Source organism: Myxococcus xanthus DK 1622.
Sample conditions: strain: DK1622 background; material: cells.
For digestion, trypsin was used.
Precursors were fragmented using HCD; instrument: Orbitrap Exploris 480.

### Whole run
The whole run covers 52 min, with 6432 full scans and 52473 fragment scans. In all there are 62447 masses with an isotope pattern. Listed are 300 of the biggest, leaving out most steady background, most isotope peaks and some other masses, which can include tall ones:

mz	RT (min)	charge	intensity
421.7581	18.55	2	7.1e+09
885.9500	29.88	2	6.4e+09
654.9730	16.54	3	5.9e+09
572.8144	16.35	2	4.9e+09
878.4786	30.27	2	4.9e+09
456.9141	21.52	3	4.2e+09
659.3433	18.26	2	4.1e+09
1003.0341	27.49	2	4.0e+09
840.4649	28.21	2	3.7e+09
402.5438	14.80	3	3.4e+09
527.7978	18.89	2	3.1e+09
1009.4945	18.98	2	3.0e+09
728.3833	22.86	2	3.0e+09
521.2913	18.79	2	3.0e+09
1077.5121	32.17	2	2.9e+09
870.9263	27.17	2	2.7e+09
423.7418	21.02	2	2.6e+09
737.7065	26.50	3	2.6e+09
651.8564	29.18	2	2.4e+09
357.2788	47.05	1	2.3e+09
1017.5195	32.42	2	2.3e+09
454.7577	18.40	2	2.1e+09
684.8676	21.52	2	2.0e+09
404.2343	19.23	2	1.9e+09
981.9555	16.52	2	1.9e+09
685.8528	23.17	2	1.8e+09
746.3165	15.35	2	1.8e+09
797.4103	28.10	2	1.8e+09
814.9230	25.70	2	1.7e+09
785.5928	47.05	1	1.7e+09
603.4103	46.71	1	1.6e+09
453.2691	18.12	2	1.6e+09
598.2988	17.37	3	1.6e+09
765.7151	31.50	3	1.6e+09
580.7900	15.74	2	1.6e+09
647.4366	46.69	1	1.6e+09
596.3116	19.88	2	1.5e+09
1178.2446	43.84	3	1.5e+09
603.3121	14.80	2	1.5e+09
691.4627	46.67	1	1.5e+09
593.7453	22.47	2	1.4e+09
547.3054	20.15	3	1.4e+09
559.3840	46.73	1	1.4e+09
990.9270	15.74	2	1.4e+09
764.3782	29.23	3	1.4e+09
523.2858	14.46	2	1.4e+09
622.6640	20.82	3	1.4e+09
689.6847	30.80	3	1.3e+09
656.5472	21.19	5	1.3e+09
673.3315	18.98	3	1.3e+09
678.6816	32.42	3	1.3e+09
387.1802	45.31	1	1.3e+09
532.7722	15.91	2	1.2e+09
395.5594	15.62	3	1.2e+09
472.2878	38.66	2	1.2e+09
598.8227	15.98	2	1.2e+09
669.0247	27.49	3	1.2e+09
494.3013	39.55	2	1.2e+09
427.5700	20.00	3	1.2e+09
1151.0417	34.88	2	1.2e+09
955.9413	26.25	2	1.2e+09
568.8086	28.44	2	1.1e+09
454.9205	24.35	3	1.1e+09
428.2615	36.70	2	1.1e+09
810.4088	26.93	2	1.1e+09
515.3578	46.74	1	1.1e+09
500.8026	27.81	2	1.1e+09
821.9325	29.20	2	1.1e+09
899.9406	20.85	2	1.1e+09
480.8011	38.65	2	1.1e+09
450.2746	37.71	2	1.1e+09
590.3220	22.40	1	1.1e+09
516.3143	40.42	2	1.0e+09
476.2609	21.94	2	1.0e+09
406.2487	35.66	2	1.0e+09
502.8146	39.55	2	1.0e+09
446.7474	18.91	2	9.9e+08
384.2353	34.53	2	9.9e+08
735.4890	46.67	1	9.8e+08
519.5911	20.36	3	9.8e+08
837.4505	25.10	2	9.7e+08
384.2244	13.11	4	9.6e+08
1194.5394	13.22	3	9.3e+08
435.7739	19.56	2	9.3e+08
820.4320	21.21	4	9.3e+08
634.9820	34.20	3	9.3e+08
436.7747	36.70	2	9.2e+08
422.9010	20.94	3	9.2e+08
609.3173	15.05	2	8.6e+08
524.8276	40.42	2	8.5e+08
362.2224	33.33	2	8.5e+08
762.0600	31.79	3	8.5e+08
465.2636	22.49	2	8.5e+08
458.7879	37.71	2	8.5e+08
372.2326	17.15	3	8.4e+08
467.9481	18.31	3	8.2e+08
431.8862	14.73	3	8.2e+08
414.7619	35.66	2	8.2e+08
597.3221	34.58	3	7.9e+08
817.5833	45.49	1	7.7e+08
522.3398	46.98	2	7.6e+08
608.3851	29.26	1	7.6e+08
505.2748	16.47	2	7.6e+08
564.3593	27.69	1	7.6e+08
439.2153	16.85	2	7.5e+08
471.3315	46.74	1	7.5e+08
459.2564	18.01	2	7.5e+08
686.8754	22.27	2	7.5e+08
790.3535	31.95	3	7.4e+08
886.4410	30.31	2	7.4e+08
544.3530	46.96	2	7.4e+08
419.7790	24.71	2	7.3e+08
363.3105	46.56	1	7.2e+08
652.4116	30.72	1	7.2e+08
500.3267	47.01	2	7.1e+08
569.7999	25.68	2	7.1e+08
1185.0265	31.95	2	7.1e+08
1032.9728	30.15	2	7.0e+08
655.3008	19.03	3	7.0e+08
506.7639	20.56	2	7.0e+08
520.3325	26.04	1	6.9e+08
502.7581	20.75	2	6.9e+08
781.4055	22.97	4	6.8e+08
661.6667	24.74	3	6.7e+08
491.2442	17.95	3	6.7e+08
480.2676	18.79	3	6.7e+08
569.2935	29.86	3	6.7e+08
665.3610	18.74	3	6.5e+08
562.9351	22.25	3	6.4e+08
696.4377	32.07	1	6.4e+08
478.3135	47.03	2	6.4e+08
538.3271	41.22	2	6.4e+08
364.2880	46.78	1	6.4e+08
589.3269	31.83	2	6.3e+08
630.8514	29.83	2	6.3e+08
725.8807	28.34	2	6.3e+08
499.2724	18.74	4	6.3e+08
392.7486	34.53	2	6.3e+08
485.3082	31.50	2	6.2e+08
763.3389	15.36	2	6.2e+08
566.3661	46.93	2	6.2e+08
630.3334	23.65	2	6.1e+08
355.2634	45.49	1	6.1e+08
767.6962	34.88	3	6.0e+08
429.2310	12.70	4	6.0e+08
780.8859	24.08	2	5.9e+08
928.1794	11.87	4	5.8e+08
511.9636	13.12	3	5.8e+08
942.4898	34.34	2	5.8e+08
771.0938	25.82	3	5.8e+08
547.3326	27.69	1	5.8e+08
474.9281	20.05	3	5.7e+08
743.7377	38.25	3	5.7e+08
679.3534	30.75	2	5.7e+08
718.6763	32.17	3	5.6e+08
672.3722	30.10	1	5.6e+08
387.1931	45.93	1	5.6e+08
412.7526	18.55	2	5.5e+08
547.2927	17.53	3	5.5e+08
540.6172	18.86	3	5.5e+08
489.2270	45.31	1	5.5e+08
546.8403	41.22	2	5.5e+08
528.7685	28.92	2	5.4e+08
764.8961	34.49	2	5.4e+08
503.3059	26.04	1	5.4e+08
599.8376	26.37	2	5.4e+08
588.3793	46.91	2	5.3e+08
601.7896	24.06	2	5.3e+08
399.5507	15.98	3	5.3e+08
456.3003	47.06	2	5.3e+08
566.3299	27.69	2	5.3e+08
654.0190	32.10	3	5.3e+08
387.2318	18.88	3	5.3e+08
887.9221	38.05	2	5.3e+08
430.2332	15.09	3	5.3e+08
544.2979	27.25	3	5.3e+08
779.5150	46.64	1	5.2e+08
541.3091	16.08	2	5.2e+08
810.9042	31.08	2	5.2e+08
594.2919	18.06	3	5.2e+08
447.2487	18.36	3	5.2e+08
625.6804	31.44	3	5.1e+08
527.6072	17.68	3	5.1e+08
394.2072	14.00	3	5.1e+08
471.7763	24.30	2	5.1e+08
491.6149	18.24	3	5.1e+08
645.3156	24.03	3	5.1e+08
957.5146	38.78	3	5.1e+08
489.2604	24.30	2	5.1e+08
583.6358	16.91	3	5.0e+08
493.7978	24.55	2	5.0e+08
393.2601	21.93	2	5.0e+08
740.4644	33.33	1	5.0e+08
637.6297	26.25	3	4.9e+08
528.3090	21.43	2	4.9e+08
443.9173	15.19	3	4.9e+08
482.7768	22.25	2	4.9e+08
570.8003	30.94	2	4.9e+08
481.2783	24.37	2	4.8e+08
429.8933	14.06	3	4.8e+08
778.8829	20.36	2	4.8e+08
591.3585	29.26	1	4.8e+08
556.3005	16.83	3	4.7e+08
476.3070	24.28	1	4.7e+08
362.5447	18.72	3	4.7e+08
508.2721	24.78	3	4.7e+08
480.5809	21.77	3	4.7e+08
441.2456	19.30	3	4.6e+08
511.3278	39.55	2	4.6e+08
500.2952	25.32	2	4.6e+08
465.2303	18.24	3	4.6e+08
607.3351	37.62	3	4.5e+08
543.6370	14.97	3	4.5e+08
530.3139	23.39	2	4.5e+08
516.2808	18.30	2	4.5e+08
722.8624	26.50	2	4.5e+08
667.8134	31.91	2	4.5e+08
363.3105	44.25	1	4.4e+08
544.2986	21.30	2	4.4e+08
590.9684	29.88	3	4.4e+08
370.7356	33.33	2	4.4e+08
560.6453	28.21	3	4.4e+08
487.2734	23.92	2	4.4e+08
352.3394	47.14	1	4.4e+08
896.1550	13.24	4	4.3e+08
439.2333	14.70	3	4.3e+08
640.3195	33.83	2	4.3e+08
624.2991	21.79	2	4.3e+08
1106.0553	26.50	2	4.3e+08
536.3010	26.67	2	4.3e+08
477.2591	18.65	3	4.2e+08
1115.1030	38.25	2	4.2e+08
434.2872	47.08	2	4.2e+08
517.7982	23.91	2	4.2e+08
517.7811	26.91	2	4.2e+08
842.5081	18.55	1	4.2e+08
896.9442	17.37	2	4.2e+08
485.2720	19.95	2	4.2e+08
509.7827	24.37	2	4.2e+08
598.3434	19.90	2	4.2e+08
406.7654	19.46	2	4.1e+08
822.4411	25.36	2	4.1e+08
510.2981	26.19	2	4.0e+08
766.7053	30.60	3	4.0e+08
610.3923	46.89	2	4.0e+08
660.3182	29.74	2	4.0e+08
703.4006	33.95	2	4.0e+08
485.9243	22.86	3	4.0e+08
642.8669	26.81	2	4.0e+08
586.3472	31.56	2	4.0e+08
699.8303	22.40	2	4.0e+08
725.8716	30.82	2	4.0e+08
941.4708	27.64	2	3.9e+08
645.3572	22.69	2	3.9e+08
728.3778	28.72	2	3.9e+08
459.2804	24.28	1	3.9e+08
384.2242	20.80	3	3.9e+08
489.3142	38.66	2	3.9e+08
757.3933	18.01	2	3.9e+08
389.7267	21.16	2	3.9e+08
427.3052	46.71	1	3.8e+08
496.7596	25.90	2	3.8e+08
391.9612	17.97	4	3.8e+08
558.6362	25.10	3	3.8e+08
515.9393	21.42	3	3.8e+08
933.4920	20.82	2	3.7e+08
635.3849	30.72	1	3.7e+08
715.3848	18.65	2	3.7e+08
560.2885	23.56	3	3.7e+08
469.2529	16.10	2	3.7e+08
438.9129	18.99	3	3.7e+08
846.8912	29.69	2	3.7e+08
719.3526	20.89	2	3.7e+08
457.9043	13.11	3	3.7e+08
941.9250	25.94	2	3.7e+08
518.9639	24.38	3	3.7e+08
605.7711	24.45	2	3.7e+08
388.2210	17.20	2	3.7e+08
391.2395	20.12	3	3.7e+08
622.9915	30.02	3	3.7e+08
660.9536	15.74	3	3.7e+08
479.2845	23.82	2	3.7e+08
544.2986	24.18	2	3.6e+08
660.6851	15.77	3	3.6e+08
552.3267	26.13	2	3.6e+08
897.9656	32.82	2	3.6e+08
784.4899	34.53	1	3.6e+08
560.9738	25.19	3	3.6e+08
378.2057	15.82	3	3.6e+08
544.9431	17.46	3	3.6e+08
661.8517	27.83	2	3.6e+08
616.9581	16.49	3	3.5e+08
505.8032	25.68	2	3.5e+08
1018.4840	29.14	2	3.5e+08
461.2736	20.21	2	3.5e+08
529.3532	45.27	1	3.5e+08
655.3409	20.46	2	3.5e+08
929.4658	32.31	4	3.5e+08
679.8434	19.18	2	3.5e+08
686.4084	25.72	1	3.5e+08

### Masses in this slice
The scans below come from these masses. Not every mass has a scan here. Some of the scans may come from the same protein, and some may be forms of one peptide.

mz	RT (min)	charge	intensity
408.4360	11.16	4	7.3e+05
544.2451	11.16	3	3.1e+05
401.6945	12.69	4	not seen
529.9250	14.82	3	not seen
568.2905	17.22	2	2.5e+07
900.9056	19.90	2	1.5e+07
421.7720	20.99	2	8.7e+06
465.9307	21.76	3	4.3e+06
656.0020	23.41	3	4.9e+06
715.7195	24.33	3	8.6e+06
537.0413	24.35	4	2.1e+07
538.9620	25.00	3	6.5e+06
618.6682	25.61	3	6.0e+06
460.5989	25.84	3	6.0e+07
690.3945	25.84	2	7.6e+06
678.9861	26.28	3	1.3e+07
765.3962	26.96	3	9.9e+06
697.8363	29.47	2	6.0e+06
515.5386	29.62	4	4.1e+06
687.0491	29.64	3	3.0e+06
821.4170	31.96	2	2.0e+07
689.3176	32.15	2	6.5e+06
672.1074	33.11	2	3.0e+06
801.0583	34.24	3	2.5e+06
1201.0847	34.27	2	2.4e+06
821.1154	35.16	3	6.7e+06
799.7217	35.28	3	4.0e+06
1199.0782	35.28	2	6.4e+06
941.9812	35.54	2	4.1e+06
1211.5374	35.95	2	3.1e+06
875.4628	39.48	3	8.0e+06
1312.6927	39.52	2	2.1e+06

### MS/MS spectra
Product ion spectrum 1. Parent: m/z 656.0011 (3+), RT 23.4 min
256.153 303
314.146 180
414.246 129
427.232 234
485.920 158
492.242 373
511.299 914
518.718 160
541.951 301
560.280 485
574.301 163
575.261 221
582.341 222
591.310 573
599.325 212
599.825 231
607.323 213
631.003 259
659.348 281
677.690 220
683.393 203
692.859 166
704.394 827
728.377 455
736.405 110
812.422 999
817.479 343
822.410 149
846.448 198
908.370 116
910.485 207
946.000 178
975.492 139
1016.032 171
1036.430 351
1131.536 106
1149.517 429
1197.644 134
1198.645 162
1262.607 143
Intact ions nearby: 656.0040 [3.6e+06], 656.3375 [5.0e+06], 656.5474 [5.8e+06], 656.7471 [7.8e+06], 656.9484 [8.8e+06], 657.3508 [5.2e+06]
Interpretation: ETYRQDDQLILVTTDR
Conf.: fairly confident, 90%
Source protein: Phosphoribosylaminoimidazole-succinocarboxamide synthase (purC, Q1DAL4)
Assigned peaks: 492.242 y4 | 518.718 b8(2+) | 575.261 b9(2+) | 591.310 y5 | 704.394 y6 | 817.479 y7 | 908.370 b7 | 1036.430 b8 | 1149.517 b9 | 1262.607 b10
Probably mixed in: RGQGPETTIVHHAAPAPVAASVGVEYTAPAAPR (5+, m/z 656.55): 414.246 y4 | 511.299 y5 | 846.448 y8 | 975.492 y9

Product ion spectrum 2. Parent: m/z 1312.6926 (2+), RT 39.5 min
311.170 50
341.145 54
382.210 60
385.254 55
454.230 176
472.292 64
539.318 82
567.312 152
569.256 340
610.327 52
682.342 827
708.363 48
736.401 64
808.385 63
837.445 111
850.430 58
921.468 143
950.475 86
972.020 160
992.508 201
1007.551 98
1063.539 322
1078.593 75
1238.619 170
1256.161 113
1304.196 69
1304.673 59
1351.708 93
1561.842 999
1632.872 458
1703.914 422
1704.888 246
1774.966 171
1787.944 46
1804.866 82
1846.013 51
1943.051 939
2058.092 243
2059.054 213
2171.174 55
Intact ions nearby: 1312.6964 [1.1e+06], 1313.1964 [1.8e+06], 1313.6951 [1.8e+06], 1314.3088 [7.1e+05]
Interpretation: IPENLDPAAAAPLLC[Carbamidomethyl]AGITTYSPLR
Conf.: confident, 99%
Source protein: Oxidoreductase, zinc-binding dehydrogenase family (MXAN_7323, Q1CVY7)
Assigned peaks: 311.170 internal-PAAA | 341.145 internal-PEN | 382.210 internal-PAAAA | 385.254 y3 | 454.230 b4 | 472.292 y4 | 539.318 a5 | 567.312 b5 | 569.256 internal-PENLD | 682.342 b6 | 736.401 y6 | 837.445 y7 | 850.430 b8 | 921.468 b9 | 972.020 y19(2+) | 992.508 b10 | 1007.551 y9 | 1063.539 b11 | 1078.593 y10 | 1238.619 y11 | 1256.161 y24(2+) | 1304.196 p-NH3(2+) | 1351.708 y12 | 1561.842 y14 | 1632.872 y15 | 1703.914 y16 | 1774.966 y17 | 1787.944 b18 | 1846.013 y18 | 1943.051 y19 | 2058.092 y20 | 2171.174 y21

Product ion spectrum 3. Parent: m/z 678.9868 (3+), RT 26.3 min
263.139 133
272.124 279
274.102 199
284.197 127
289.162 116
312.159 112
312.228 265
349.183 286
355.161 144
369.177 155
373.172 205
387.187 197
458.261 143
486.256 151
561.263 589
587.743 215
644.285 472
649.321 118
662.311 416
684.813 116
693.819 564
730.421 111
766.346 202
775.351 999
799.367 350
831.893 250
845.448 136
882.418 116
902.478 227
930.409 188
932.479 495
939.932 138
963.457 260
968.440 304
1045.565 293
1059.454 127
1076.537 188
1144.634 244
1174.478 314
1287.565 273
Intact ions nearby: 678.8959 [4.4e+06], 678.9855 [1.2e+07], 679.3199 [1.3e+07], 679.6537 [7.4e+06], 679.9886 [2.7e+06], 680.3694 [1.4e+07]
Interpretation: VGDTLYVIDEMHTPDSSR
Conf.: confident, 99%
Source protein: Phosphoribosylaminoimidazole-succinocarboxamide synthase (purC, Q1DAL4)
Assigned peaks: 263.139 internal-YV | 272.124 b3 | 274.102 internal-GDT | 349.183 y3 | 355.161 b4-H2O | 373.172 b4 | 387.187 internal-GDTL | 458.261 a5 | 486.256 b5 | 561.263 y5 | 587.743 y10(2+) | 644.285 y11(2+) | 649.321 b6 | 662.311 y6 | 684.813 y12-H2O(2+) | 693.819 y12(2+) | 766.346 y13-H2O(2+) | 775.351 y13(2+) | 799.367 y7 | 831.893 y14(2+) | 882.418 y15(2+) | 930.409 y8 | 939.932 y16(2+) | 968.440 y17(2+) | 1059.454 y9 | 1174.478 y10 | 1287.565 y11
Probably mixed in: LVVLSDTQVIGGR (2+, m/z 678.90): 289.162 y3 | 312.228 b3 | 730.421 y7 | 845.448 y8 | 932.479 y9 | 1045.565 y10 | 1144.634 y11

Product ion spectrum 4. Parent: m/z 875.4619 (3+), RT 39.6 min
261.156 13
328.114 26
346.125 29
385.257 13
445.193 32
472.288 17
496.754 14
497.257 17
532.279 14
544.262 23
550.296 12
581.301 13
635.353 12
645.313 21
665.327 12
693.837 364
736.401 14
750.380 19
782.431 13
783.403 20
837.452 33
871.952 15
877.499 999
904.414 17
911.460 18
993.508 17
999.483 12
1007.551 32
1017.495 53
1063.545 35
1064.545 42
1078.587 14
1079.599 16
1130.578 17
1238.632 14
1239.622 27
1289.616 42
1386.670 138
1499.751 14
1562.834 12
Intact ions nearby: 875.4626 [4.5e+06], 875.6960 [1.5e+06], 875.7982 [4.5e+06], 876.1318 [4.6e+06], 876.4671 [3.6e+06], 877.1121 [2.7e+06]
Same neutral mass as scan 2, at another charge and at about the same time. The peaks in common include scan 2's b11, y3, y4, y6, y7, y9, y10 and y11.
Interpretation: IPENLDPAAAAPLLC[Carbamidomethyl]AGITTYSPLR
Conf.: fairly confident, 90%
Source protein: Oxidoreductase, zinc-binding dehydrogenase family (MXAN_7323, Q1CVY7)
Assigned peaks: 385.257 y3 | 472.288 y4 | 550.296 b5-NH3 | 635.353 y5 | 665.327 b6-NH3 | 736.401 y6 | 837.452 y7 | 1007.551 y9 | 1063.545 b11 | 1064.545 b11 isotope | 1078.587 y10 | 1079.599 y10 isotope | 1238.632 y11

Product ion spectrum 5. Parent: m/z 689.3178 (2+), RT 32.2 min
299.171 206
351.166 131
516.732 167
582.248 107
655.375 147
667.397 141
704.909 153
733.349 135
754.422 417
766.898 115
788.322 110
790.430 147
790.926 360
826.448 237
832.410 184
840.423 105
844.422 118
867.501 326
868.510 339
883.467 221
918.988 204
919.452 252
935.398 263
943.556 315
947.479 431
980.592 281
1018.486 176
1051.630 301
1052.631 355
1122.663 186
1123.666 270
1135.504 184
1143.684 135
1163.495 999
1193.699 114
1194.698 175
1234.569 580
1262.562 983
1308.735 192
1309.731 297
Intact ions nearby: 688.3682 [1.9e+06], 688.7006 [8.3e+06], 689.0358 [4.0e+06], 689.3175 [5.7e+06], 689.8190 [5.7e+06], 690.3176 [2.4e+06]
Interpretation: DEWGGSRFPMVP
Conf.: confident, 99%
Source protein: Oxidoreductase, zinc-binding dehydrogenase family (MXAN_7323, Q1CVY7)
Assigned peaks: 516.732 b9(2+) | 582.248 b10(2+) | 788.322 b7 | 935.398 b8 | 947.479 y9 | 1135.504 a10 | 1163.495 b10 | 1234.569 a11 | 1262.562 b11

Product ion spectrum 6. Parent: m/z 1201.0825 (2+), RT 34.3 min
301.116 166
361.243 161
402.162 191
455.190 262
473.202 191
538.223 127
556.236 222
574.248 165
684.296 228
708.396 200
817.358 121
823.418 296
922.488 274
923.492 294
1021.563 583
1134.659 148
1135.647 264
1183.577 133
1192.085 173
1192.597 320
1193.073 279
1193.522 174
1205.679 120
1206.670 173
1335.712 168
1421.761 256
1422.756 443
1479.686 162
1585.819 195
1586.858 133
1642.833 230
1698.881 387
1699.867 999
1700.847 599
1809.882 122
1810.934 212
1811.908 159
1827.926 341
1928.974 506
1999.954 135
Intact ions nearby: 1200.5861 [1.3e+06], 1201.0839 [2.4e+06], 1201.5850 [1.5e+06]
Interpretation: DGQTATQGGYSEAIVVDEAFTLK as its M+1 isotope
Conf.: leaning, 70%
Source protein: Oxidoreductase, zinc-binding dehydrogenase family (MXAN_7323, Q1CVY7), if the peptide is right
Assigned peaks: 301.116 b3 | 361.243 y3 | 402.162 b4 | 455.190 b5-H2O | 473.202 b5 | 556.236 b6-H2O | 574.248 b6 | 684.296 b7-H2O | 708.396 y6 | 823.418 y7 | 922.488 y8 | 923.492 y8 isotope | 1021.563 y9 | 1134.659 y10 | 1192.085 p-NH3(2+) | 1192.597 p-NH3(2+) isotope | 1205.679 y11 | 1421.761 y13 | 1422.756 y13 isotope | 1698.881 y16 | 1809.882 y17-NH3

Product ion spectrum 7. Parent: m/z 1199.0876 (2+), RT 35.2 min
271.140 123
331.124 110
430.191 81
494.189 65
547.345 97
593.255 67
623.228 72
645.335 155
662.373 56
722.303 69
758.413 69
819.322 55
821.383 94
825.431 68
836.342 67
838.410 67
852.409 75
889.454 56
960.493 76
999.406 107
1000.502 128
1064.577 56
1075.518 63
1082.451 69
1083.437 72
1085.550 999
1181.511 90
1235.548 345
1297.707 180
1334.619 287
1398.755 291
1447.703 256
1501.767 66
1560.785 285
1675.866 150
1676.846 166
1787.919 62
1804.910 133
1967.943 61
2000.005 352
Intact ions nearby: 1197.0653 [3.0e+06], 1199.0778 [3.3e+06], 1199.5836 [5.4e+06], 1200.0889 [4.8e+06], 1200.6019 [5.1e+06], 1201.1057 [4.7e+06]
Interpretation: VDSGAYENYTVLPYYDSLLSK
Conf.: fairly confident, 90%
Source protein: Biotin carboxylase (accC, Q1D0B9)
Assigned peaks: 331.124 internal-DSGA | 430.191 b5 | 547.345 y5 | 593.255 b6 | 645.335 y6-NH3 | 662.373 y6 | 722.303 b7 | 819.322 b8-NH3 | 825.431 y7 | 836.342 b8 | 999.406 b9 | 1082.451 b10-H2O | 1083.437 b10-NH3 | 1085.550 y9 | 1181.511 b11-H2O | 1297.707 y11 | 1398.755 y12 | 1675.866 y14 | 1804.910 y15 | 1967.943 y16

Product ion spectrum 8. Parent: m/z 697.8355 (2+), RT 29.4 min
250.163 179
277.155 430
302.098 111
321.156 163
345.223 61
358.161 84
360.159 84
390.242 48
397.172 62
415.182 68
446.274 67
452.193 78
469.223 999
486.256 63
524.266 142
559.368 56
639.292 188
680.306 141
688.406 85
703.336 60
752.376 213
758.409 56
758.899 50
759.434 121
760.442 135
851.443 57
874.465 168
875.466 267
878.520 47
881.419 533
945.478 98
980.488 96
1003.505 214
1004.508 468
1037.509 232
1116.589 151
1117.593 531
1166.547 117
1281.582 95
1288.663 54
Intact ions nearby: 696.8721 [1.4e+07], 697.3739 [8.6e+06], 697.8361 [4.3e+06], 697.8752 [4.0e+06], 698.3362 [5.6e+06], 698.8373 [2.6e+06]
Interpretation: LDEGVEIDFAMR
Conf.: confident, 99%
Source protein: Cyclic nucleotide-binding domain protein (MXAN_2702, Q1D8V4)
Assigned peaks: 302.098 internal-DEG | 358.161 b3 | 397.172 b4-H2O | 415.182 b4 | 524.266 y4 | 639.292 y5 | 752.376 y6 | 881.419 y7 | 980.488 y8 | 1037.509 y9 | 1166.547 y10 | 1281.582 y11

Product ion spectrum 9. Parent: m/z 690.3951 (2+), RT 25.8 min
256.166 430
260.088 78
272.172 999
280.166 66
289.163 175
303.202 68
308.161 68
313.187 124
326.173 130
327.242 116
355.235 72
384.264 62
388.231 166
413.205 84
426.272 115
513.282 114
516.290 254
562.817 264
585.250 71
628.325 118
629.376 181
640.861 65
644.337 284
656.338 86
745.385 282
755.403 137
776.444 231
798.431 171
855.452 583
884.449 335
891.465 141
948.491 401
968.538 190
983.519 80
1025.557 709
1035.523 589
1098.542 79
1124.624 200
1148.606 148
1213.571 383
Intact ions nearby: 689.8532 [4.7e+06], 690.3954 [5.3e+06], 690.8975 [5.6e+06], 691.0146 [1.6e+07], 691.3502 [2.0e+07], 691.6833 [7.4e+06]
Interpretation: VGVVGLGGLGHMGVK
Conf.: confident, 99%
Source protein: Oxidoreductase, zinc-binding dehydrogenase family (MXAN_7323, Q1CVY7)
Assigned peaks: 256.166 b3 | 303.202 y3 | 313.187 internal-GVVG | 327.242 a4 | 355.235 b4 | 513.282 y11(2+) | 562.817 y12(2+) | 628.325 y6 | 640.861 y14(2+) | 798.431 y8 | 855.452 y9 | 968.538 y10 | 1025.557 y11 | 1124.624 y12
Probably mixed in: ETLSGDFLQVNR (2+, m/z 689.85): 289.163 y2 | 388.231 y3 | 516.290 y4 | 629.376 y5 | 776.444 y6 | 891.465 y7 | 948.491 y8 | 1035.523 y9 | 1148.606 y10

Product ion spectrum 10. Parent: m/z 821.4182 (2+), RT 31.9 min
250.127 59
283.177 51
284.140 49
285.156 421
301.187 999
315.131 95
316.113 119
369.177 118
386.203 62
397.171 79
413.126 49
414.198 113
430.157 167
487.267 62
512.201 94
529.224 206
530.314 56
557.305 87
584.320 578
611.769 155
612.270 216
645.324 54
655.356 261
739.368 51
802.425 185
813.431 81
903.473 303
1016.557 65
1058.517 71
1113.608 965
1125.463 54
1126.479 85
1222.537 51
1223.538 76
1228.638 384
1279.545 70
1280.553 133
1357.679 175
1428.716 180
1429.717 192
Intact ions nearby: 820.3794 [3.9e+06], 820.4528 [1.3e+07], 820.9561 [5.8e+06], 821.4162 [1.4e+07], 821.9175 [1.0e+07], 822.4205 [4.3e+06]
Interpretation: VNAEDPITFAPWPGK
Conf.: confident, 99%
Source protein: Biotin carboxylase (accC, Q1D0B9)
Assigned peaks: 283.177 y3-H2O | 284.140 internal-PW | 285.156 b3 | 301.187 y3 | 315.131 internal-NAE | 316.113 internal-AED | 386.203 a4 | 397.171 b4-NH3 | 414.198 b4 | 430.157 internal-NAED | 487.267 y4 | 512.201 b5-NH3 | 529.224 b5 | 557.305 y10(2+) | 584.320 y5 | 655.356 y6 | 739.368 b7 | 802.425 y7 | 903.473 y8 | 1016.557 y9 | 1058.517 b10 | 1113.608 y10 | 1228.638 y11 | 1357.679 y12 | 1428.716 y13 | 1429.717 y13 isotope

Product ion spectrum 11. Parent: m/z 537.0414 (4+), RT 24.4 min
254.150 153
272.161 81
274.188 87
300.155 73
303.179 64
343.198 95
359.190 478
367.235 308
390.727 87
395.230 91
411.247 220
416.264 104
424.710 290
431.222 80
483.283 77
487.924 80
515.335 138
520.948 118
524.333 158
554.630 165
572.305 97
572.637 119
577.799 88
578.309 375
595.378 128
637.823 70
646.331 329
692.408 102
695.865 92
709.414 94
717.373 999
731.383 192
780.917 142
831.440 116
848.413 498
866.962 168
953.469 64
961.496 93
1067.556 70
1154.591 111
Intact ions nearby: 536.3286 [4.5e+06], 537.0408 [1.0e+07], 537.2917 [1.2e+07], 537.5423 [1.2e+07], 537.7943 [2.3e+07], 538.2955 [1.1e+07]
Interpretation: ELGIATVAVHSTADANALHVR
Conf.: confident, 99%
Source protein: Biotin carboxylase (accC, Q1D0B9)
Assigned peaks: 272.161 a3 | 274.188 y2 | 300.155 b3 | 343.198 internal-GIAT | 390.727 y7(2+) | 395.230 b4-H2O | 411.247 y3 | 431.222 y12(3+) | 487.924 y14(3+) | 520.948 y15(3+) | 524.333 y4 | 554.630 y16(3+) | 577.799 y11(2+) | 578.309 y17(3+) | 646.331 y12(2+) | 695.865 y13(2+) | 709.414 y6 | 731.383 y14(2+) | 780.917 y15(2+) | 831.440 y16(2+) | 866.962 y17(2+) | 1067.556 y10 | 1154.591 y11

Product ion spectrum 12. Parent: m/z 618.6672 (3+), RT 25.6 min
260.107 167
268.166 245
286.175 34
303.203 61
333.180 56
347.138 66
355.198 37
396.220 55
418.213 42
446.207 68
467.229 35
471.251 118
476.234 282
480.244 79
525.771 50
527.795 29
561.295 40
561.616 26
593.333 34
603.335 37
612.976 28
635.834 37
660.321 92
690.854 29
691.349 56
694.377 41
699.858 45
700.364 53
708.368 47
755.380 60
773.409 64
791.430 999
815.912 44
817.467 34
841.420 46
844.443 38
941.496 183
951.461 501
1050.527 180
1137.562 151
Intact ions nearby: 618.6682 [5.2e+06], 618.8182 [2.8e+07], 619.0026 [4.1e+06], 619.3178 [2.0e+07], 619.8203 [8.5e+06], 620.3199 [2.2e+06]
Interpretation: LTLQQTDLPALGQHYR
Conf.: fairly confident, 90%
Source protein: Phosphoribosylaminoimidazole-succinocarboxamide synthase (purC, Q1DAL4)
Assigned peaks: 471.251 y8(2+) | 527.795 y9(2+) | 635.834 y11(2+) | 660.321 y5 | 690.854 y12-H2O(2+) | 691.349 y12-NH3(2+) | 699.858 y12(2+) | 700.364 y12(2+) isotope | 755.380 y13-NH3(2+) | 773.409 y6 | 844.443 y7 | 941.496 y8

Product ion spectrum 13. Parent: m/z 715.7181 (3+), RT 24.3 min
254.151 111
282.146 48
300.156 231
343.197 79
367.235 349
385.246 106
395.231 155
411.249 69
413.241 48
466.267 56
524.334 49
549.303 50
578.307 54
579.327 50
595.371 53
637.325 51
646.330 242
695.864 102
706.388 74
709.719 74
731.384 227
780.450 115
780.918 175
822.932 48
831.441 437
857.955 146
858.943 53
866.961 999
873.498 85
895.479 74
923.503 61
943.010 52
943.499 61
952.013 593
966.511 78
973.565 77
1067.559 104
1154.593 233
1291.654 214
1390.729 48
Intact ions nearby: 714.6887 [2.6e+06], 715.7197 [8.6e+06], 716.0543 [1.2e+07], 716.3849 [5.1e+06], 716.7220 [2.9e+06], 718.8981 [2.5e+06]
The same neutral mass as scan 11, in a different charge state and at about the same time. Shared peaks include scan 11's y10, y11, y12(2+), y13(2+), y14(2+), y15(2+), y16(2+) and y17(2+).
Interpretation: ELGIATVAVHSTADANALHVR
Conf.: confident, 99%
Source protein: Biotin carboxylase (accC, Q1D0B9)
Assigned peaks: 282.146 b3-H2O | 300.156 b3 | 343.197 internal-GIAT | 385.246 a4 | 395.231 b4-H2O | 411.249 y3 | 413.241 b4 | 466.267 b5-H2O | 524.334 y4 | 595.371 y5 | 637.325 y12-H2O(2+) | 646.330 y12(2+) | 695.864 y13(2+) | 709.719 p-H2O(3+) | 731.384 y14(2+) | 780.450 y7 | 780.918 y15(2+) | 822.932 y16-NH3(2+) | 831.441 y16(2+) | 857.955 y17-H2O(2+) | 866.961 y17(2+) | 895.479 y8 | 923.503 y18(2+) | 943.010 y19-H2O(2+) | 943.499 y19-NH3(2+) | 952.013 y19(2+) | 966.511 y9 | 1067.559 y10 | 1154.593 y11 | 1291.654 y12 | 1390.729 y13

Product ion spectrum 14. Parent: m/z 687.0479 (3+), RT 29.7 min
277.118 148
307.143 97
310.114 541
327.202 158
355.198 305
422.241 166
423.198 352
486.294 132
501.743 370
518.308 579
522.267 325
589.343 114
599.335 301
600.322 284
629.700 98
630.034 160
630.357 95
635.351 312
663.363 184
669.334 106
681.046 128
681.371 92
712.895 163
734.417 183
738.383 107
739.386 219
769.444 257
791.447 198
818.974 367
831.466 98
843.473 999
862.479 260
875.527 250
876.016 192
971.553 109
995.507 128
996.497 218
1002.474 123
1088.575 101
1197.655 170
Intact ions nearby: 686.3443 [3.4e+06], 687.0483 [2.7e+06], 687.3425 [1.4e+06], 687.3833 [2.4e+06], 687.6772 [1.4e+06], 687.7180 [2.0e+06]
Interpretation: DGHLVLVGAPEKPLDVRPF
Conf.: confident, 99%
Source protein: Oxidoreductase, zinc-binding dehydrogenase family (MXAN_7323, Q1CVY7)
Assigned peaks: 310.114 b3 | 355.198 internal-PEK | 422.241 y7(2+) | 423.198 b4 | 518.308 y4 | 522.267 b5 | 599.335 y10(2+) | 600.322 b12-NH3(2+) | 629.700 y17(3+) | 630.034 y17(3+) isotope | 635.351 b6 | 663.363 y12(2+) | 681.046 p-H2O(3+) | 681.371 p-NH3(3+) | 712.895 y13(2+) | 734.417 b7 | 769.444 y14(2+) | 791.447 b8 | 818.974 y15(2+) | 843.473 y7 | 862.479 b9 | 875.527 y16(2+) | 1088.575 b11 | 1197.655 y10

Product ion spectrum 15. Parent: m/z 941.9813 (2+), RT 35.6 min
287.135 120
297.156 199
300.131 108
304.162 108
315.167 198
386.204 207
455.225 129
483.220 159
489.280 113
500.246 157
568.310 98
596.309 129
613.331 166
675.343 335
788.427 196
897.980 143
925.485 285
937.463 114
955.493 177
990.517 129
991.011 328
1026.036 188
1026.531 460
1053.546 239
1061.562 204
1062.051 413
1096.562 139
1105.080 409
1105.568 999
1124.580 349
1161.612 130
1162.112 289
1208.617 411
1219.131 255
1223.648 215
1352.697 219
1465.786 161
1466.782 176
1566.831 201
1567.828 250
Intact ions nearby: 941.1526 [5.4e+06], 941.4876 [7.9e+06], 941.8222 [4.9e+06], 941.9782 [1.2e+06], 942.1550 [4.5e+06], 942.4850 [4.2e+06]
Interpretation: LAYNNVGTIEYLLDER
Conf.: tentative, 60%
Source protein: Biotin carboxylase (accC, Q1D0B9), if the peptide is right
Assigned peaks: 287.135 y2-NH3 | 304.162 y2 | 596.309 y10-NH3(2+) | 675.343 b6 | 937.463 y7 | 1208.617 y10
Probably mixed in: VTNANLSAAADNLTLEVAQHLGENTVR (3+, m/z 941.15): 315.167 b3 | 386.204 b4 | 489.280 y4 | 500.246 b5 | 613.331 b6 | 788.427 y7 | 925.485 y8 | 1053.546 y9 | 1124.580 y10 | 1223.648 y11 | 1352.697 y12 | 1566.831 y14

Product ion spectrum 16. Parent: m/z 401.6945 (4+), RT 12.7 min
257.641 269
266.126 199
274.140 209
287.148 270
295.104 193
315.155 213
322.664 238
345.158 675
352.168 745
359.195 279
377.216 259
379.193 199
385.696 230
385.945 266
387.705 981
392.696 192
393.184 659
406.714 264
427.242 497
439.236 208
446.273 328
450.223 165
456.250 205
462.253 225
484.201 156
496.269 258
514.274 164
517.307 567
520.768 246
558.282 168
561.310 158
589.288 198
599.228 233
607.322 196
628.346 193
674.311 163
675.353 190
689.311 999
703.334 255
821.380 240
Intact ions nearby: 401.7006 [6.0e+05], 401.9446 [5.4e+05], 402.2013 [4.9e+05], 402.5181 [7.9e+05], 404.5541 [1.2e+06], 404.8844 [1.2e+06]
Interpretation: AM[Oxidation]GAHVTVFSHTDSK
Conf.: fairly confident, 90%
Source protein: Oxidoreductase, zinc-binding dehydrogenase family (MXAN_7323, Q1CVY7)
Assigned peaks: 385.696 p-CH4SO(4+) | 385.945 p-CH4SO(4+) isotope | 450.223 y4 | 484.201 b5 | 674.311 y6 | 821.380 y7

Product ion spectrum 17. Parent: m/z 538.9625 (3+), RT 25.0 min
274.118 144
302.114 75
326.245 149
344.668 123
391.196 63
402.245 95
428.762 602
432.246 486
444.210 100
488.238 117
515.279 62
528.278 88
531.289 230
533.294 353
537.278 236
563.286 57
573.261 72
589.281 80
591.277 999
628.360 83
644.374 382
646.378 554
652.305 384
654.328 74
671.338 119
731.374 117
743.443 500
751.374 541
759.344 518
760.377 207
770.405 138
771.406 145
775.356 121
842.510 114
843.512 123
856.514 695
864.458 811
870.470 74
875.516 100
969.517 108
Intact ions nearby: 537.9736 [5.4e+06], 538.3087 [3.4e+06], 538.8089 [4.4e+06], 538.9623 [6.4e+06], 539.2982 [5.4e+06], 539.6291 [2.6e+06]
Interpretation: KDEAFPAPLITPSTK
Conf.: tentative, 50%
Also possible: KDEAFPAPIITPSTK (tentative, 50%)
The I/L forms fit the peaks equally well.
Source protein: Phosphoribosylaminoimidazole-succinocarboxamide synthase (purC, Q1DAL4)
Assigned peaks, assuming the first: 344.668 b6(2+) | 428.762 y8(2+) | 432.246 y4 | 444.210 b4 | 515.279 y5-H2O | 533.294 y5 | 563.286 a5 | 591.277 b5 | 646.378 y6 | 856.514 y8
Probably mixed in: ELKDGQVVVLENLR (3+, m/z 537.97): 402.245 y3 | 531.289 y4 | 644.374 y5 | 671.338 b6 | 743.443 y6 | 770.405 b7 | 842.510 y7

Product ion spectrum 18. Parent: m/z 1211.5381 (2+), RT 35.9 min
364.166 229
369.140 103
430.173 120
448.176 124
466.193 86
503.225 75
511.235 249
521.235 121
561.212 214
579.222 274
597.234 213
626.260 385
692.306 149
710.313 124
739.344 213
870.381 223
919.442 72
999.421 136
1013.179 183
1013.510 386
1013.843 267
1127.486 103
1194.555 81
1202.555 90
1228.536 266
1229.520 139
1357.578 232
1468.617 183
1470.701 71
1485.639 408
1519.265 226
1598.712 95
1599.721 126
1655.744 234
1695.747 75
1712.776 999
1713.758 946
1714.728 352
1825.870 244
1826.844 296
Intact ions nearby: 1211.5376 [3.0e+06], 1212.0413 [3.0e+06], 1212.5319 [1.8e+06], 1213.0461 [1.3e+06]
Interpretation: SFSGSMIGGIQETQEMLDFC[Carbamidomethyl]GK
Conf.: leaning, 70%
Also possible: SFSGSMIGGIQETQEMIDFC[Carbamidomethyl]GK (doubtful, 30%)
The I/L forms fit the peaks equally well.
Source protein: Oxidoreductase, zinc-binding dehydrogenase family (MXAN_7323, Q1CVY7)
Assigned peaks, assuming the first: 364.166 y3 | 466.193 b5 | 511.235 y4 | 579.222 b6-H2O | 597.234 b6 | 626.260 y5 | 692.306 b7-H2O | 710.313 b7 | 739.344 y6 | 870.381 y7 | 919.442 b10-H2O | 999.421 y8 | 1127.486 y9 | 1194.555 b12 | 1228.536 y10 | 1357.578 y11 | 1468.617 y12-NH3 | 1485.639 y12 | 1598.712 y13 | 1599.721 y13 isotope | 1655.744 y14 | 1695.747 y15-NH3 | 1712.776 y15

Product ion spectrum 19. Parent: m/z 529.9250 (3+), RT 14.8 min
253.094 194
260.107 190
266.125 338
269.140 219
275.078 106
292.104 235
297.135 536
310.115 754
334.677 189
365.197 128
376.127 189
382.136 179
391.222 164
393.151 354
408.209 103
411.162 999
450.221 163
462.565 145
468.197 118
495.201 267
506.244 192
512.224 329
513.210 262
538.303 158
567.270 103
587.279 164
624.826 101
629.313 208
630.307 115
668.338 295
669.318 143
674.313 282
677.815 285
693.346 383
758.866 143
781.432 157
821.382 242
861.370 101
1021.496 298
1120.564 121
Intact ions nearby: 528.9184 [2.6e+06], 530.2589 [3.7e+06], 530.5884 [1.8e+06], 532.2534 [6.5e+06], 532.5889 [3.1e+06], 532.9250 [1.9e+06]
Compared with scan 16, the neutral mass is about 16.00 Da lighter. The peaks in common include that scan's y4, y6 and y7.
Interpretation: AMGAHVTVFSHTDSK
Conf.: confident, 99%
Source protein: Oxidoreductase, zinc-binding dehydrogenase family (MXAN_7323, Q1CVY7)
Assigned peaks: 260.107 b3 | 266.125 internal-GAH | 450.221 y4 | 462.565 y13(3+) | 506.244 y14(3+) | 567.270 b6 | 587.279 y5 | 629.313 y11(2+) | 674.313 y6 | 677.815 b13(2+) | 693.346 y13(2+) | 758.866 y14(2+) | 821.382 y7 | 1021.496 y9 | 1120.564 y10

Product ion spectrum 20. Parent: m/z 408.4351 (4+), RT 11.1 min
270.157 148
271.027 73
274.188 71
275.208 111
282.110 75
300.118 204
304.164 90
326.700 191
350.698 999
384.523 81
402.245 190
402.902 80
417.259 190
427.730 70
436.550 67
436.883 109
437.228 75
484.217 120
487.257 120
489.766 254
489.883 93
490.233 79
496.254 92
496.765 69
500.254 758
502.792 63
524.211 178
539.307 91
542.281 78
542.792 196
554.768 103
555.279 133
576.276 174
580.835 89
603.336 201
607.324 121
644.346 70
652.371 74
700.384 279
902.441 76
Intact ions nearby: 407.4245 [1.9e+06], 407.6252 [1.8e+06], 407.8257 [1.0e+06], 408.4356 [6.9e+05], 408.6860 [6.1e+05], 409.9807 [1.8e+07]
Interpretation: YC[Carbamidomethyl]GVC[Carbamidomethyl]HSDLHQVR
Conf.: confident, 99%
Source protein: Oxidoreductase, zinc-binding dehydrogenase family (MXAN_7323, Q1CVY7)
Assigned peaks: 270.157 y4(2+) | 274.188 y2 | 326.700 y5(2+) | 384.523 y9(3+) | 402.245 y3 | 427.730 y7(2+) | 436.550 y11(3+) | 487.257 y8-H2O(2+) | 496.254 y8(2+) | 539.307 y4 | 576.276 y9(2+)

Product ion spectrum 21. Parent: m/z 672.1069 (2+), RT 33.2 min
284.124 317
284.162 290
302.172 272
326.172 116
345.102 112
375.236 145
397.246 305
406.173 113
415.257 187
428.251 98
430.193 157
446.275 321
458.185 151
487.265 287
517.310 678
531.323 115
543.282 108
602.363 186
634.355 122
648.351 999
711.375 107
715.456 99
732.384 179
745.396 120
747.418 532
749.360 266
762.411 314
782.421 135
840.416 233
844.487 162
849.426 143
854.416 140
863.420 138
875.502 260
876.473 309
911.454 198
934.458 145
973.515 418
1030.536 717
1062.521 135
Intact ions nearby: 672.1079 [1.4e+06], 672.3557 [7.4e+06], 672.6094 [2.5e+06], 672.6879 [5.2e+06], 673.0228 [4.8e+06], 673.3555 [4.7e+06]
Interpretation: unassigned
Some peaks fit a peptide that may have been co-isolated: TVTIINGDGIGPEVMAATVR (3+, m/z 672.03): 302.172 b3 | 375.236 y3 | 415.257 b4 | 446.275 y4 | 517.310 y5 | 648.351 y6 | 747.418 y7 | 973.515 y9 | 1030.536 y10

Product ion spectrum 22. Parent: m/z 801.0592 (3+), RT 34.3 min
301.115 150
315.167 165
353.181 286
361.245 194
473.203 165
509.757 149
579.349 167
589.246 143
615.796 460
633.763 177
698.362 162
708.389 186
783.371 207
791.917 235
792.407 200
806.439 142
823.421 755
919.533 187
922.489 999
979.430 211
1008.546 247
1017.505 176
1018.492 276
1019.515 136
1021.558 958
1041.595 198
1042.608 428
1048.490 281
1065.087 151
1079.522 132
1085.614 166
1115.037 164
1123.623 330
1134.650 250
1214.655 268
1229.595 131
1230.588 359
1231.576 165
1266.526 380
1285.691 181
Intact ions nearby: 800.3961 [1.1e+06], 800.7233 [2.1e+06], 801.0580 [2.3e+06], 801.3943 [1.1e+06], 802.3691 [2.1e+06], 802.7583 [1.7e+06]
Interpretation: DGQTATQGGYSEAIVVDEAFTLK as its M+1 isotope
Conf.: fairly confident, 90%
Source protein: Oxidoreductase, zinc-binding dehydrogenase family (MXAN_7323, Q1CVY7)
Assigned peaks: 301.115 b3 | 361.245 y3 | 473.203 b5 | 579.349 y5 | 708.389 y6 | 823.421 y7 | 922.489 y8 | 1021.558 y9 | 1134.650 y10 | 1266.526 b13

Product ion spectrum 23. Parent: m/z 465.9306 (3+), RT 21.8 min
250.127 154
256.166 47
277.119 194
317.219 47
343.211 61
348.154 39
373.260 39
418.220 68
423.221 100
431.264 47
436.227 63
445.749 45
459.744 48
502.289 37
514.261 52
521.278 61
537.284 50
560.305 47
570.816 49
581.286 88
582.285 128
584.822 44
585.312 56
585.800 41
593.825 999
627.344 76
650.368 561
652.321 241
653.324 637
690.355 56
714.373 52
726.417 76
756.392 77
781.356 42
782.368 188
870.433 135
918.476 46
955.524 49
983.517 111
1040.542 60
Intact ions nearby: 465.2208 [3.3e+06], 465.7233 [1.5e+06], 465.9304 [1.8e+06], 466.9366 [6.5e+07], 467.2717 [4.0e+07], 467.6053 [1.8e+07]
Against scan 9, this peptide measures about 15.99 Da heavier. The peaks in common include scan 9's b3. Moved by the same mass, divided by the ion's charge: scan 9's y11(2+) to 521.278, y12(2+) to 570.816.
Interpretation: VGVVGLGGLGHM[Oxidation]GVK
Conf.: tentative, 60%
Source protein: Oxidoreductase, zinc-binding dehydrogenase family (MXAN_7323, Q1CVY7), if the peptide is right
Assigned peaks: 256.166 b3 | 436.227 y9(2+) | 521.278 y11(2+) | 570.816 y12(2+)
Probably mixed in: FEAYGWR (2+, m/z 464.72): 277.119 b2 | 348.154 b3 | 418.220 y3 | 581.286 y4 | 652.321 y5

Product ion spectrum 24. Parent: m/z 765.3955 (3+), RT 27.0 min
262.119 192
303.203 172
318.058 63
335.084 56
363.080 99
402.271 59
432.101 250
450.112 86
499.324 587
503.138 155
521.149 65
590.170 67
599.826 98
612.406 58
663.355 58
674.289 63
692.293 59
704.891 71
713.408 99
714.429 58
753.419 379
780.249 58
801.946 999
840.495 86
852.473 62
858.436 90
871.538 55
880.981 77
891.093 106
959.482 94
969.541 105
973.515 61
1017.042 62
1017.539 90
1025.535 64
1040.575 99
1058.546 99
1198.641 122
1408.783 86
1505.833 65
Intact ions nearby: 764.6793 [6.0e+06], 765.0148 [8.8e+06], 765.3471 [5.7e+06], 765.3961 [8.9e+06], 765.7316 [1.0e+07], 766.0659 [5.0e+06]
Interpretation: NFSGQGTPPPIPDDVRVDLAAK
Conf.: fairly confident, 90%
Source protein: Phosphoribosylaminoimidazole-succinocarboxamide synthase (purC, Q1DAL4)
Assigned peaks: 262.119 b2 | 402.271 y4 | 599.826 y11(2+) | 674.289 b7-H2O | 692.293 b7 | 704.891 y13(2+) | 753.419 y14(2+) | 801.946 y15(2+) | 852.473 y16(2+) | 871.538 y8 | 880.981 y17(2+) | 969.541 y9-NH3 | 973.515 y19(2+) | 1017.042 y20(2+) | 1017.539 y20(2+) isotope | 1198.641 y11 | 1408.783 y13 | 1505.833 y14

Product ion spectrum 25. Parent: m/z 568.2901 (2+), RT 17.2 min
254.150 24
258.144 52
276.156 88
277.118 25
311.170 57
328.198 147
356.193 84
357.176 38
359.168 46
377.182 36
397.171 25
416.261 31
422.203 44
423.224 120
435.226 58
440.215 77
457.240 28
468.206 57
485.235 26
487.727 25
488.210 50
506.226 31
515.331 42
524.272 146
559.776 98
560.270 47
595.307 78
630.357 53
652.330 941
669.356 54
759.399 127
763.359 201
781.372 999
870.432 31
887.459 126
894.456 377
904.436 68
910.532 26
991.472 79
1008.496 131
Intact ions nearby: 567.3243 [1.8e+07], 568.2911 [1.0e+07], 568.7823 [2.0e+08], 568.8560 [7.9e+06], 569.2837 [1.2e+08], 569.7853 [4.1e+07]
Interpretation: FTQEDVQIR
Conf.: confident, 99%
Source protein: Biotin carboxylase (accC, Q1D0B9)
Assigned peaks: 359.168 b3-H2O | 377.182 b3 | 416.261 y3 | 435.226 y7-H2O(2+) | 488.210 b4-H2O | 506.226 b4 | 515.331 y4 | 559.776 p-NH3(2+) | 630.357 y5 | 759.399 y6 | 870.432 y7-NH3 | 887.459 y7
Probably mixed in: GANLEGATFEK (2+, m/z 568.78): 276.156 y2 | 356.193 b4 | 423.224 y3 | 485.235 b5 | 524.272 y4 | 595.307 y5 | 652.330 y6 | 781.372 y7 | 894.456 y8 | 1008.496 y9

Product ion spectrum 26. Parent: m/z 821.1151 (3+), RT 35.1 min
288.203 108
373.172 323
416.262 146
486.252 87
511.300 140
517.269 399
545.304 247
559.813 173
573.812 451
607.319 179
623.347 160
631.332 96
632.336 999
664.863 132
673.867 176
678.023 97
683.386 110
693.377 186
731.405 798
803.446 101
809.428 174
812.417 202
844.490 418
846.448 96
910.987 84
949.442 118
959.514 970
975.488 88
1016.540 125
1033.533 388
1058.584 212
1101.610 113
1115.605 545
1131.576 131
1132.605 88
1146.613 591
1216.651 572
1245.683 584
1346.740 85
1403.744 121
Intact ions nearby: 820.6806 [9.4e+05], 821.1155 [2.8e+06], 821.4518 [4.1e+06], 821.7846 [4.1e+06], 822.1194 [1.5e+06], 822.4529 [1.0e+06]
Interpretation: IQVEHPVTELVTGVDLVSEQIR
Conf.: confident, 99%
Source protein: Biotin carboxylase (accC, Q1D0B9)
Assigned peaks: 288.203 y2 | 373.172 internal-TGVD | 416.262 y3 | 517.269 b9(2+) | 545.304 y4 | 573.812 b10(2+) | 607.319 b5 | 623.347 b11(2+) | 632.336 y5 | 664.863 b12-H2O(2+) | 673.867 b12(2+) | 693.377 b13-H2O(2+) | 731.405 y6 | 803.446 b7 | 809.428 b15(2+) | 844.490 y7 | 959.514 y8 | 1033.533 b9 | 1058.584 y9 | 1115.605 y10 | 1146.613 b10 | 1216.651 y11 | 1245.683 b11 | 1346.740 b12 | 1403.744 b13

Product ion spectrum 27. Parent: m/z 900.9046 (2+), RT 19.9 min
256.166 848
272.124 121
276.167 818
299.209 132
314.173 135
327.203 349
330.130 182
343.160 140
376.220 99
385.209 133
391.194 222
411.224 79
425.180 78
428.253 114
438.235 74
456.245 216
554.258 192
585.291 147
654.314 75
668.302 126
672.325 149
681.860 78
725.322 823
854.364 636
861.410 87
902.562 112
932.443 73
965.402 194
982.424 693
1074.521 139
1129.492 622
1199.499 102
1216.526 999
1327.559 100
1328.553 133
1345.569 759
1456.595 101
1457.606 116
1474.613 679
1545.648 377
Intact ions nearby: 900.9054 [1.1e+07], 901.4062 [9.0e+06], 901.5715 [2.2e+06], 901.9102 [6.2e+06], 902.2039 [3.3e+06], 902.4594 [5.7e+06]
Interpretation: AALAEESFQEGNYDTR
Conf.: confident, 99%
Source protein: Biotin carboxylase (accC, Q1D0B9)
Assigned peaks: 256.166 b3 | 276.167 y2 | 299.209 a4 | 314.173 internal-LAE | 327.203 b4 | 330.130 internal-AEE | 385.209 internal-ALAE | 391.194 y3 | 428.253 a5 | 438.235 b5-H2O | 456.245 b5 | 554.258 y4 | 585.291 b6 | 654.314 b7-H2O | 668.302 y5 | 672.325 b7 | 725.322 y6 | 854.364 y7 | 965.402 y8-NH3 | 982.424 y8 | 1129.492 y9 | 1199.499 y10-NH3 | 1216.526 y10 | 1327.559 y11-H2O | 1328.553 y11-NH3 | 1345.569 y11 | 1456.595 y12-H2O | 1457.606 y12-H2O isotope | 1474.613 y12 | 1545.648 y13

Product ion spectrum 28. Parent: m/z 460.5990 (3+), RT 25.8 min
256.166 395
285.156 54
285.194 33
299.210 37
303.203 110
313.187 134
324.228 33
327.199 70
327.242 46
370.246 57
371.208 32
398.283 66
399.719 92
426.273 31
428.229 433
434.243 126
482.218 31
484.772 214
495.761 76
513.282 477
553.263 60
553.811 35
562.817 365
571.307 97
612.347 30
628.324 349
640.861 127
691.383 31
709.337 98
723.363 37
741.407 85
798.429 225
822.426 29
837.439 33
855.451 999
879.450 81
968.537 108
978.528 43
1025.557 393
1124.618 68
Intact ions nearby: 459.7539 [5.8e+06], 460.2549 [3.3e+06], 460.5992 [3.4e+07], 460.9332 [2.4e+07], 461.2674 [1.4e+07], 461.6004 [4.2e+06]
The same neutral mass as scan 9, in a different charge state and at about the same time. Recurring here: scan 9's y8, y9, y10, y11, y11(2+), y12, y12(2+) and y14(2+).
Interpretation: VGVVGLGGLGHMGVK
Conf.: confident, 99%
Source protein: Oxidoreductase, zinc-binding dehydrogenase family (MXAN_7323, Q1CVY7)
Assigned peaks: 256.166 b3 | 285.156 internal-GLGG | 285.194 y3-H2O | 303.203 y3 | 313.187 internal-GVVG | 371.208 y7(2+) | 399.719 y8(2+) | 428.229 y9(2+) | 434.243 y4 | 484.772 y10(2+) | 513.282 y11(2+) | 562.817 y12(2+) | 571.307 y5 | 612.347 y13(2+) | 628.324 y6 | 640.861 y14(2+) | 741.407 y7 | 798.429 y8 | 855.451 y9 | 968.537 y10 | 1025.557 y11 | 1124.618 y12

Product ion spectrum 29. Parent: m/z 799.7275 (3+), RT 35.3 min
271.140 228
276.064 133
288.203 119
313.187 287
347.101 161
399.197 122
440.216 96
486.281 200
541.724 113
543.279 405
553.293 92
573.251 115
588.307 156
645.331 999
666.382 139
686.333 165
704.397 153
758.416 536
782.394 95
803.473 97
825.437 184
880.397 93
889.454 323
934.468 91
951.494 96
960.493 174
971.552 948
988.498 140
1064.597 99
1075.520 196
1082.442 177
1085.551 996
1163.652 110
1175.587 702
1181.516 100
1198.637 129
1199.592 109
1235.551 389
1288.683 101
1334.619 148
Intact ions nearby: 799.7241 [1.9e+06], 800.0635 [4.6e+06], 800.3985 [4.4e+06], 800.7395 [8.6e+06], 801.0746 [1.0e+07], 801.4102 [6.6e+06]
Interpretation: VDSGAYENYTVLPYYDSLLSK
Conf.: tentative, 60%
Source protein: Biotin carboxylase (accC, Q1D0B9), if the peptide is right
Assigned peaks: 543.279 y9(2+) | 825.437 y7 | 988.498 y8 | 1082.442 b10-H2O | 1085.551 y9 | 1181.516 b11-H2O | 1198.637 y10
Probably mixed in: GNVQPDNILLVC[Carbamidomethyl]DAMIGQDAVR (3+, m/z 800.06): 271.140 b3 | 399.197 b4 | 588.307 y5 | 645.331 y6 | 758.416 y7 | 889.454 y8 | 951.494 b9 | 960.493 y9 | 1075.520 y10 | 1235.551 y11 | 1334.619 y12

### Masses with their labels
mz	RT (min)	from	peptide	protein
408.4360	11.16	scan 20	YC[Carbamidomethyl]GVC[Carbamidomethyl]HSDLHQVR	Oxidoreductase, zinc-binding dehydrogenase family (Q1CVY7)
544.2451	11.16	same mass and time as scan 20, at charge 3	YC[Carbamidomethyl]GVC[Carbamidomethyl]HSDLHQVR	Oxidoreductase, zinc-binding dehydrogenase family (Q1CVY7)
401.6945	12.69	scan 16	AM[Oxidation]GAHVTVFSHTDSK	Oxidoreductase, zinc-binding dehydrogenase family (Q1CVY7)
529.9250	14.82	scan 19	AMGAHVTVFSHTDSK	Oxidoreductase, zinc-binding dehydrogenase family (Q1CVY7)
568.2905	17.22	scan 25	FTQEDVQIR	accC
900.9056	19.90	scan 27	AALAEESFQEGNYDTR	accC
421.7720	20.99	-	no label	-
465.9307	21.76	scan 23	VGVVGLGGLGHM[Oxidation]GVK (uncertain)	Oxidoreductase, zinc-binding dehydrogenase family (Q1CVY7), if the peptide is right
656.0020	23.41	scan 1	ETYRQDDQLILVTTDR	purC
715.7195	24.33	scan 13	ELGIATVAVHSTADANALHVR	accC
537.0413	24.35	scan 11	ELGIATVAVHSTADANALHVR	accC
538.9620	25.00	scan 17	KDEAFPAPLITPSTK (I or L uncertain)	purC
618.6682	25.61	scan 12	LTLQQTDLPALGQHYR	purC
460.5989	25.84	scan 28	VGVVGLGGLGHMGVK	Oxidoreductase, zinc-binding dehydrogenase family (Q1CVY7)
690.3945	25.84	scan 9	VGVVGLGGLGHMGVK	Oxidoreductase, zinc-binding dehydrogenase family (Q1CVY7)
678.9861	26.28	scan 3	VGDTLYVIDEMHTPDSSR	purC
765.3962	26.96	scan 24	NFSGQGTPPPIPDDVRVDLAAK	purC
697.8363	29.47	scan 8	LDEGVEIDFAMR	Cyclic nucleotide-binding domain protein (Q1D8V4)
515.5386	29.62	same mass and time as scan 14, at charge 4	DGHLVLVGAPEKPLDVRPF	Oxidoreductase, zinc-binding dehydrogenase family (Q1CVY7)
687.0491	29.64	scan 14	DGHLVLVGAPEKPLDVRPF	Oxidoreductase, zinc-binding dehydrogenase family (Q1CVY7)
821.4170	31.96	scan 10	VNAEDPITFAPWPGK	accC
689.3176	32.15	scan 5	DEWGGSRFPMVP	Oxidoreductase, zinc-binding dehydrogenase family (Q1CVY7)
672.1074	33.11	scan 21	no label	-
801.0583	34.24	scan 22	DGQTATQGGYSEAIVVDEAFTLK as its M+1 isotope	Oxidoreductase, zinc-binding dehydrogenase family (Q1CVY7)
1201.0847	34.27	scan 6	DGQTATQGGYSEAIVVDEAFTLK as its M+1 isotope (uncertain)	Oxidoreductase, zinc-binding dehydrogenase family (Q1CVY7), if the peptide is right
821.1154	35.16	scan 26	IQVEHPVTELVTGVDLVSEQIR	accC
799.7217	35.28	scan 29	VDSGAYENYTVLPYYDSLLSK (uncertain)	accC, if the peptide is right
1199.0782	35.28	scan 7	VDSGAYENYTVLPYYDSLLSK	accC
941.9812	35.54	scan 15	LAYNNVGTIEYLLDER (uncertain)	accC, if the peptide is right
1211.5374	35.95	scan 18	SFSGSMIGGIQETQEMLDFC[Carbamidomethyl]GK (I or L uncertain)	Oxidoreductase, zinc-binding dehydrogenase family (Q1CVY7)
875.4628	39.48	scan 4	IPENLDPAAAAPLLC[Carbamidomethyl]AGITTYSPLR	Oxidoreductase, zinc-binding dehydrogenase family (Q1CVY7)
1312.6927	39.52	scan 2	IPENLDPAAAAPLLC[Carbamidomethyl]AGITTYSPLR	Oxidoreductase, zinc-binding dehydrogenase family (Q1CVY7)

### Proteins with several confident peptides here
- Scans 1, 3, 12, 17 and 24: 5 peptides of Phosphoribosylaminoimidazole-succinocarboxamide synthase (purC, Q1DAL4). These scans cover residues 12-27, 32-47, 137-151, 212-229 and 263-284 of its 319 residues.
- Scans 2, 4, 5, 9, 14, 16, 18, 19, 20, 22 and 28: 8 peptides of Oxidoreductase, zinc-binding dehydrogenase family (MXAN_7323, Q1CVY7). These scans cover residues 37-61, 122-169, 179-193, 197-211, 262-280 and 288-309 of its 349 residues. Scans 6 and 23 may belong here too.
- Scans 7, 10, 11, 13, 25, 26 and 27: 6 peptides of Biotin carboxylase (accC, Q1D0B9). These scans cover residues 23-43, 293-314, 323-331, 339-353, 367-387 and 423-438 of its 461 residues. Scans 15 and 29 may belong here too.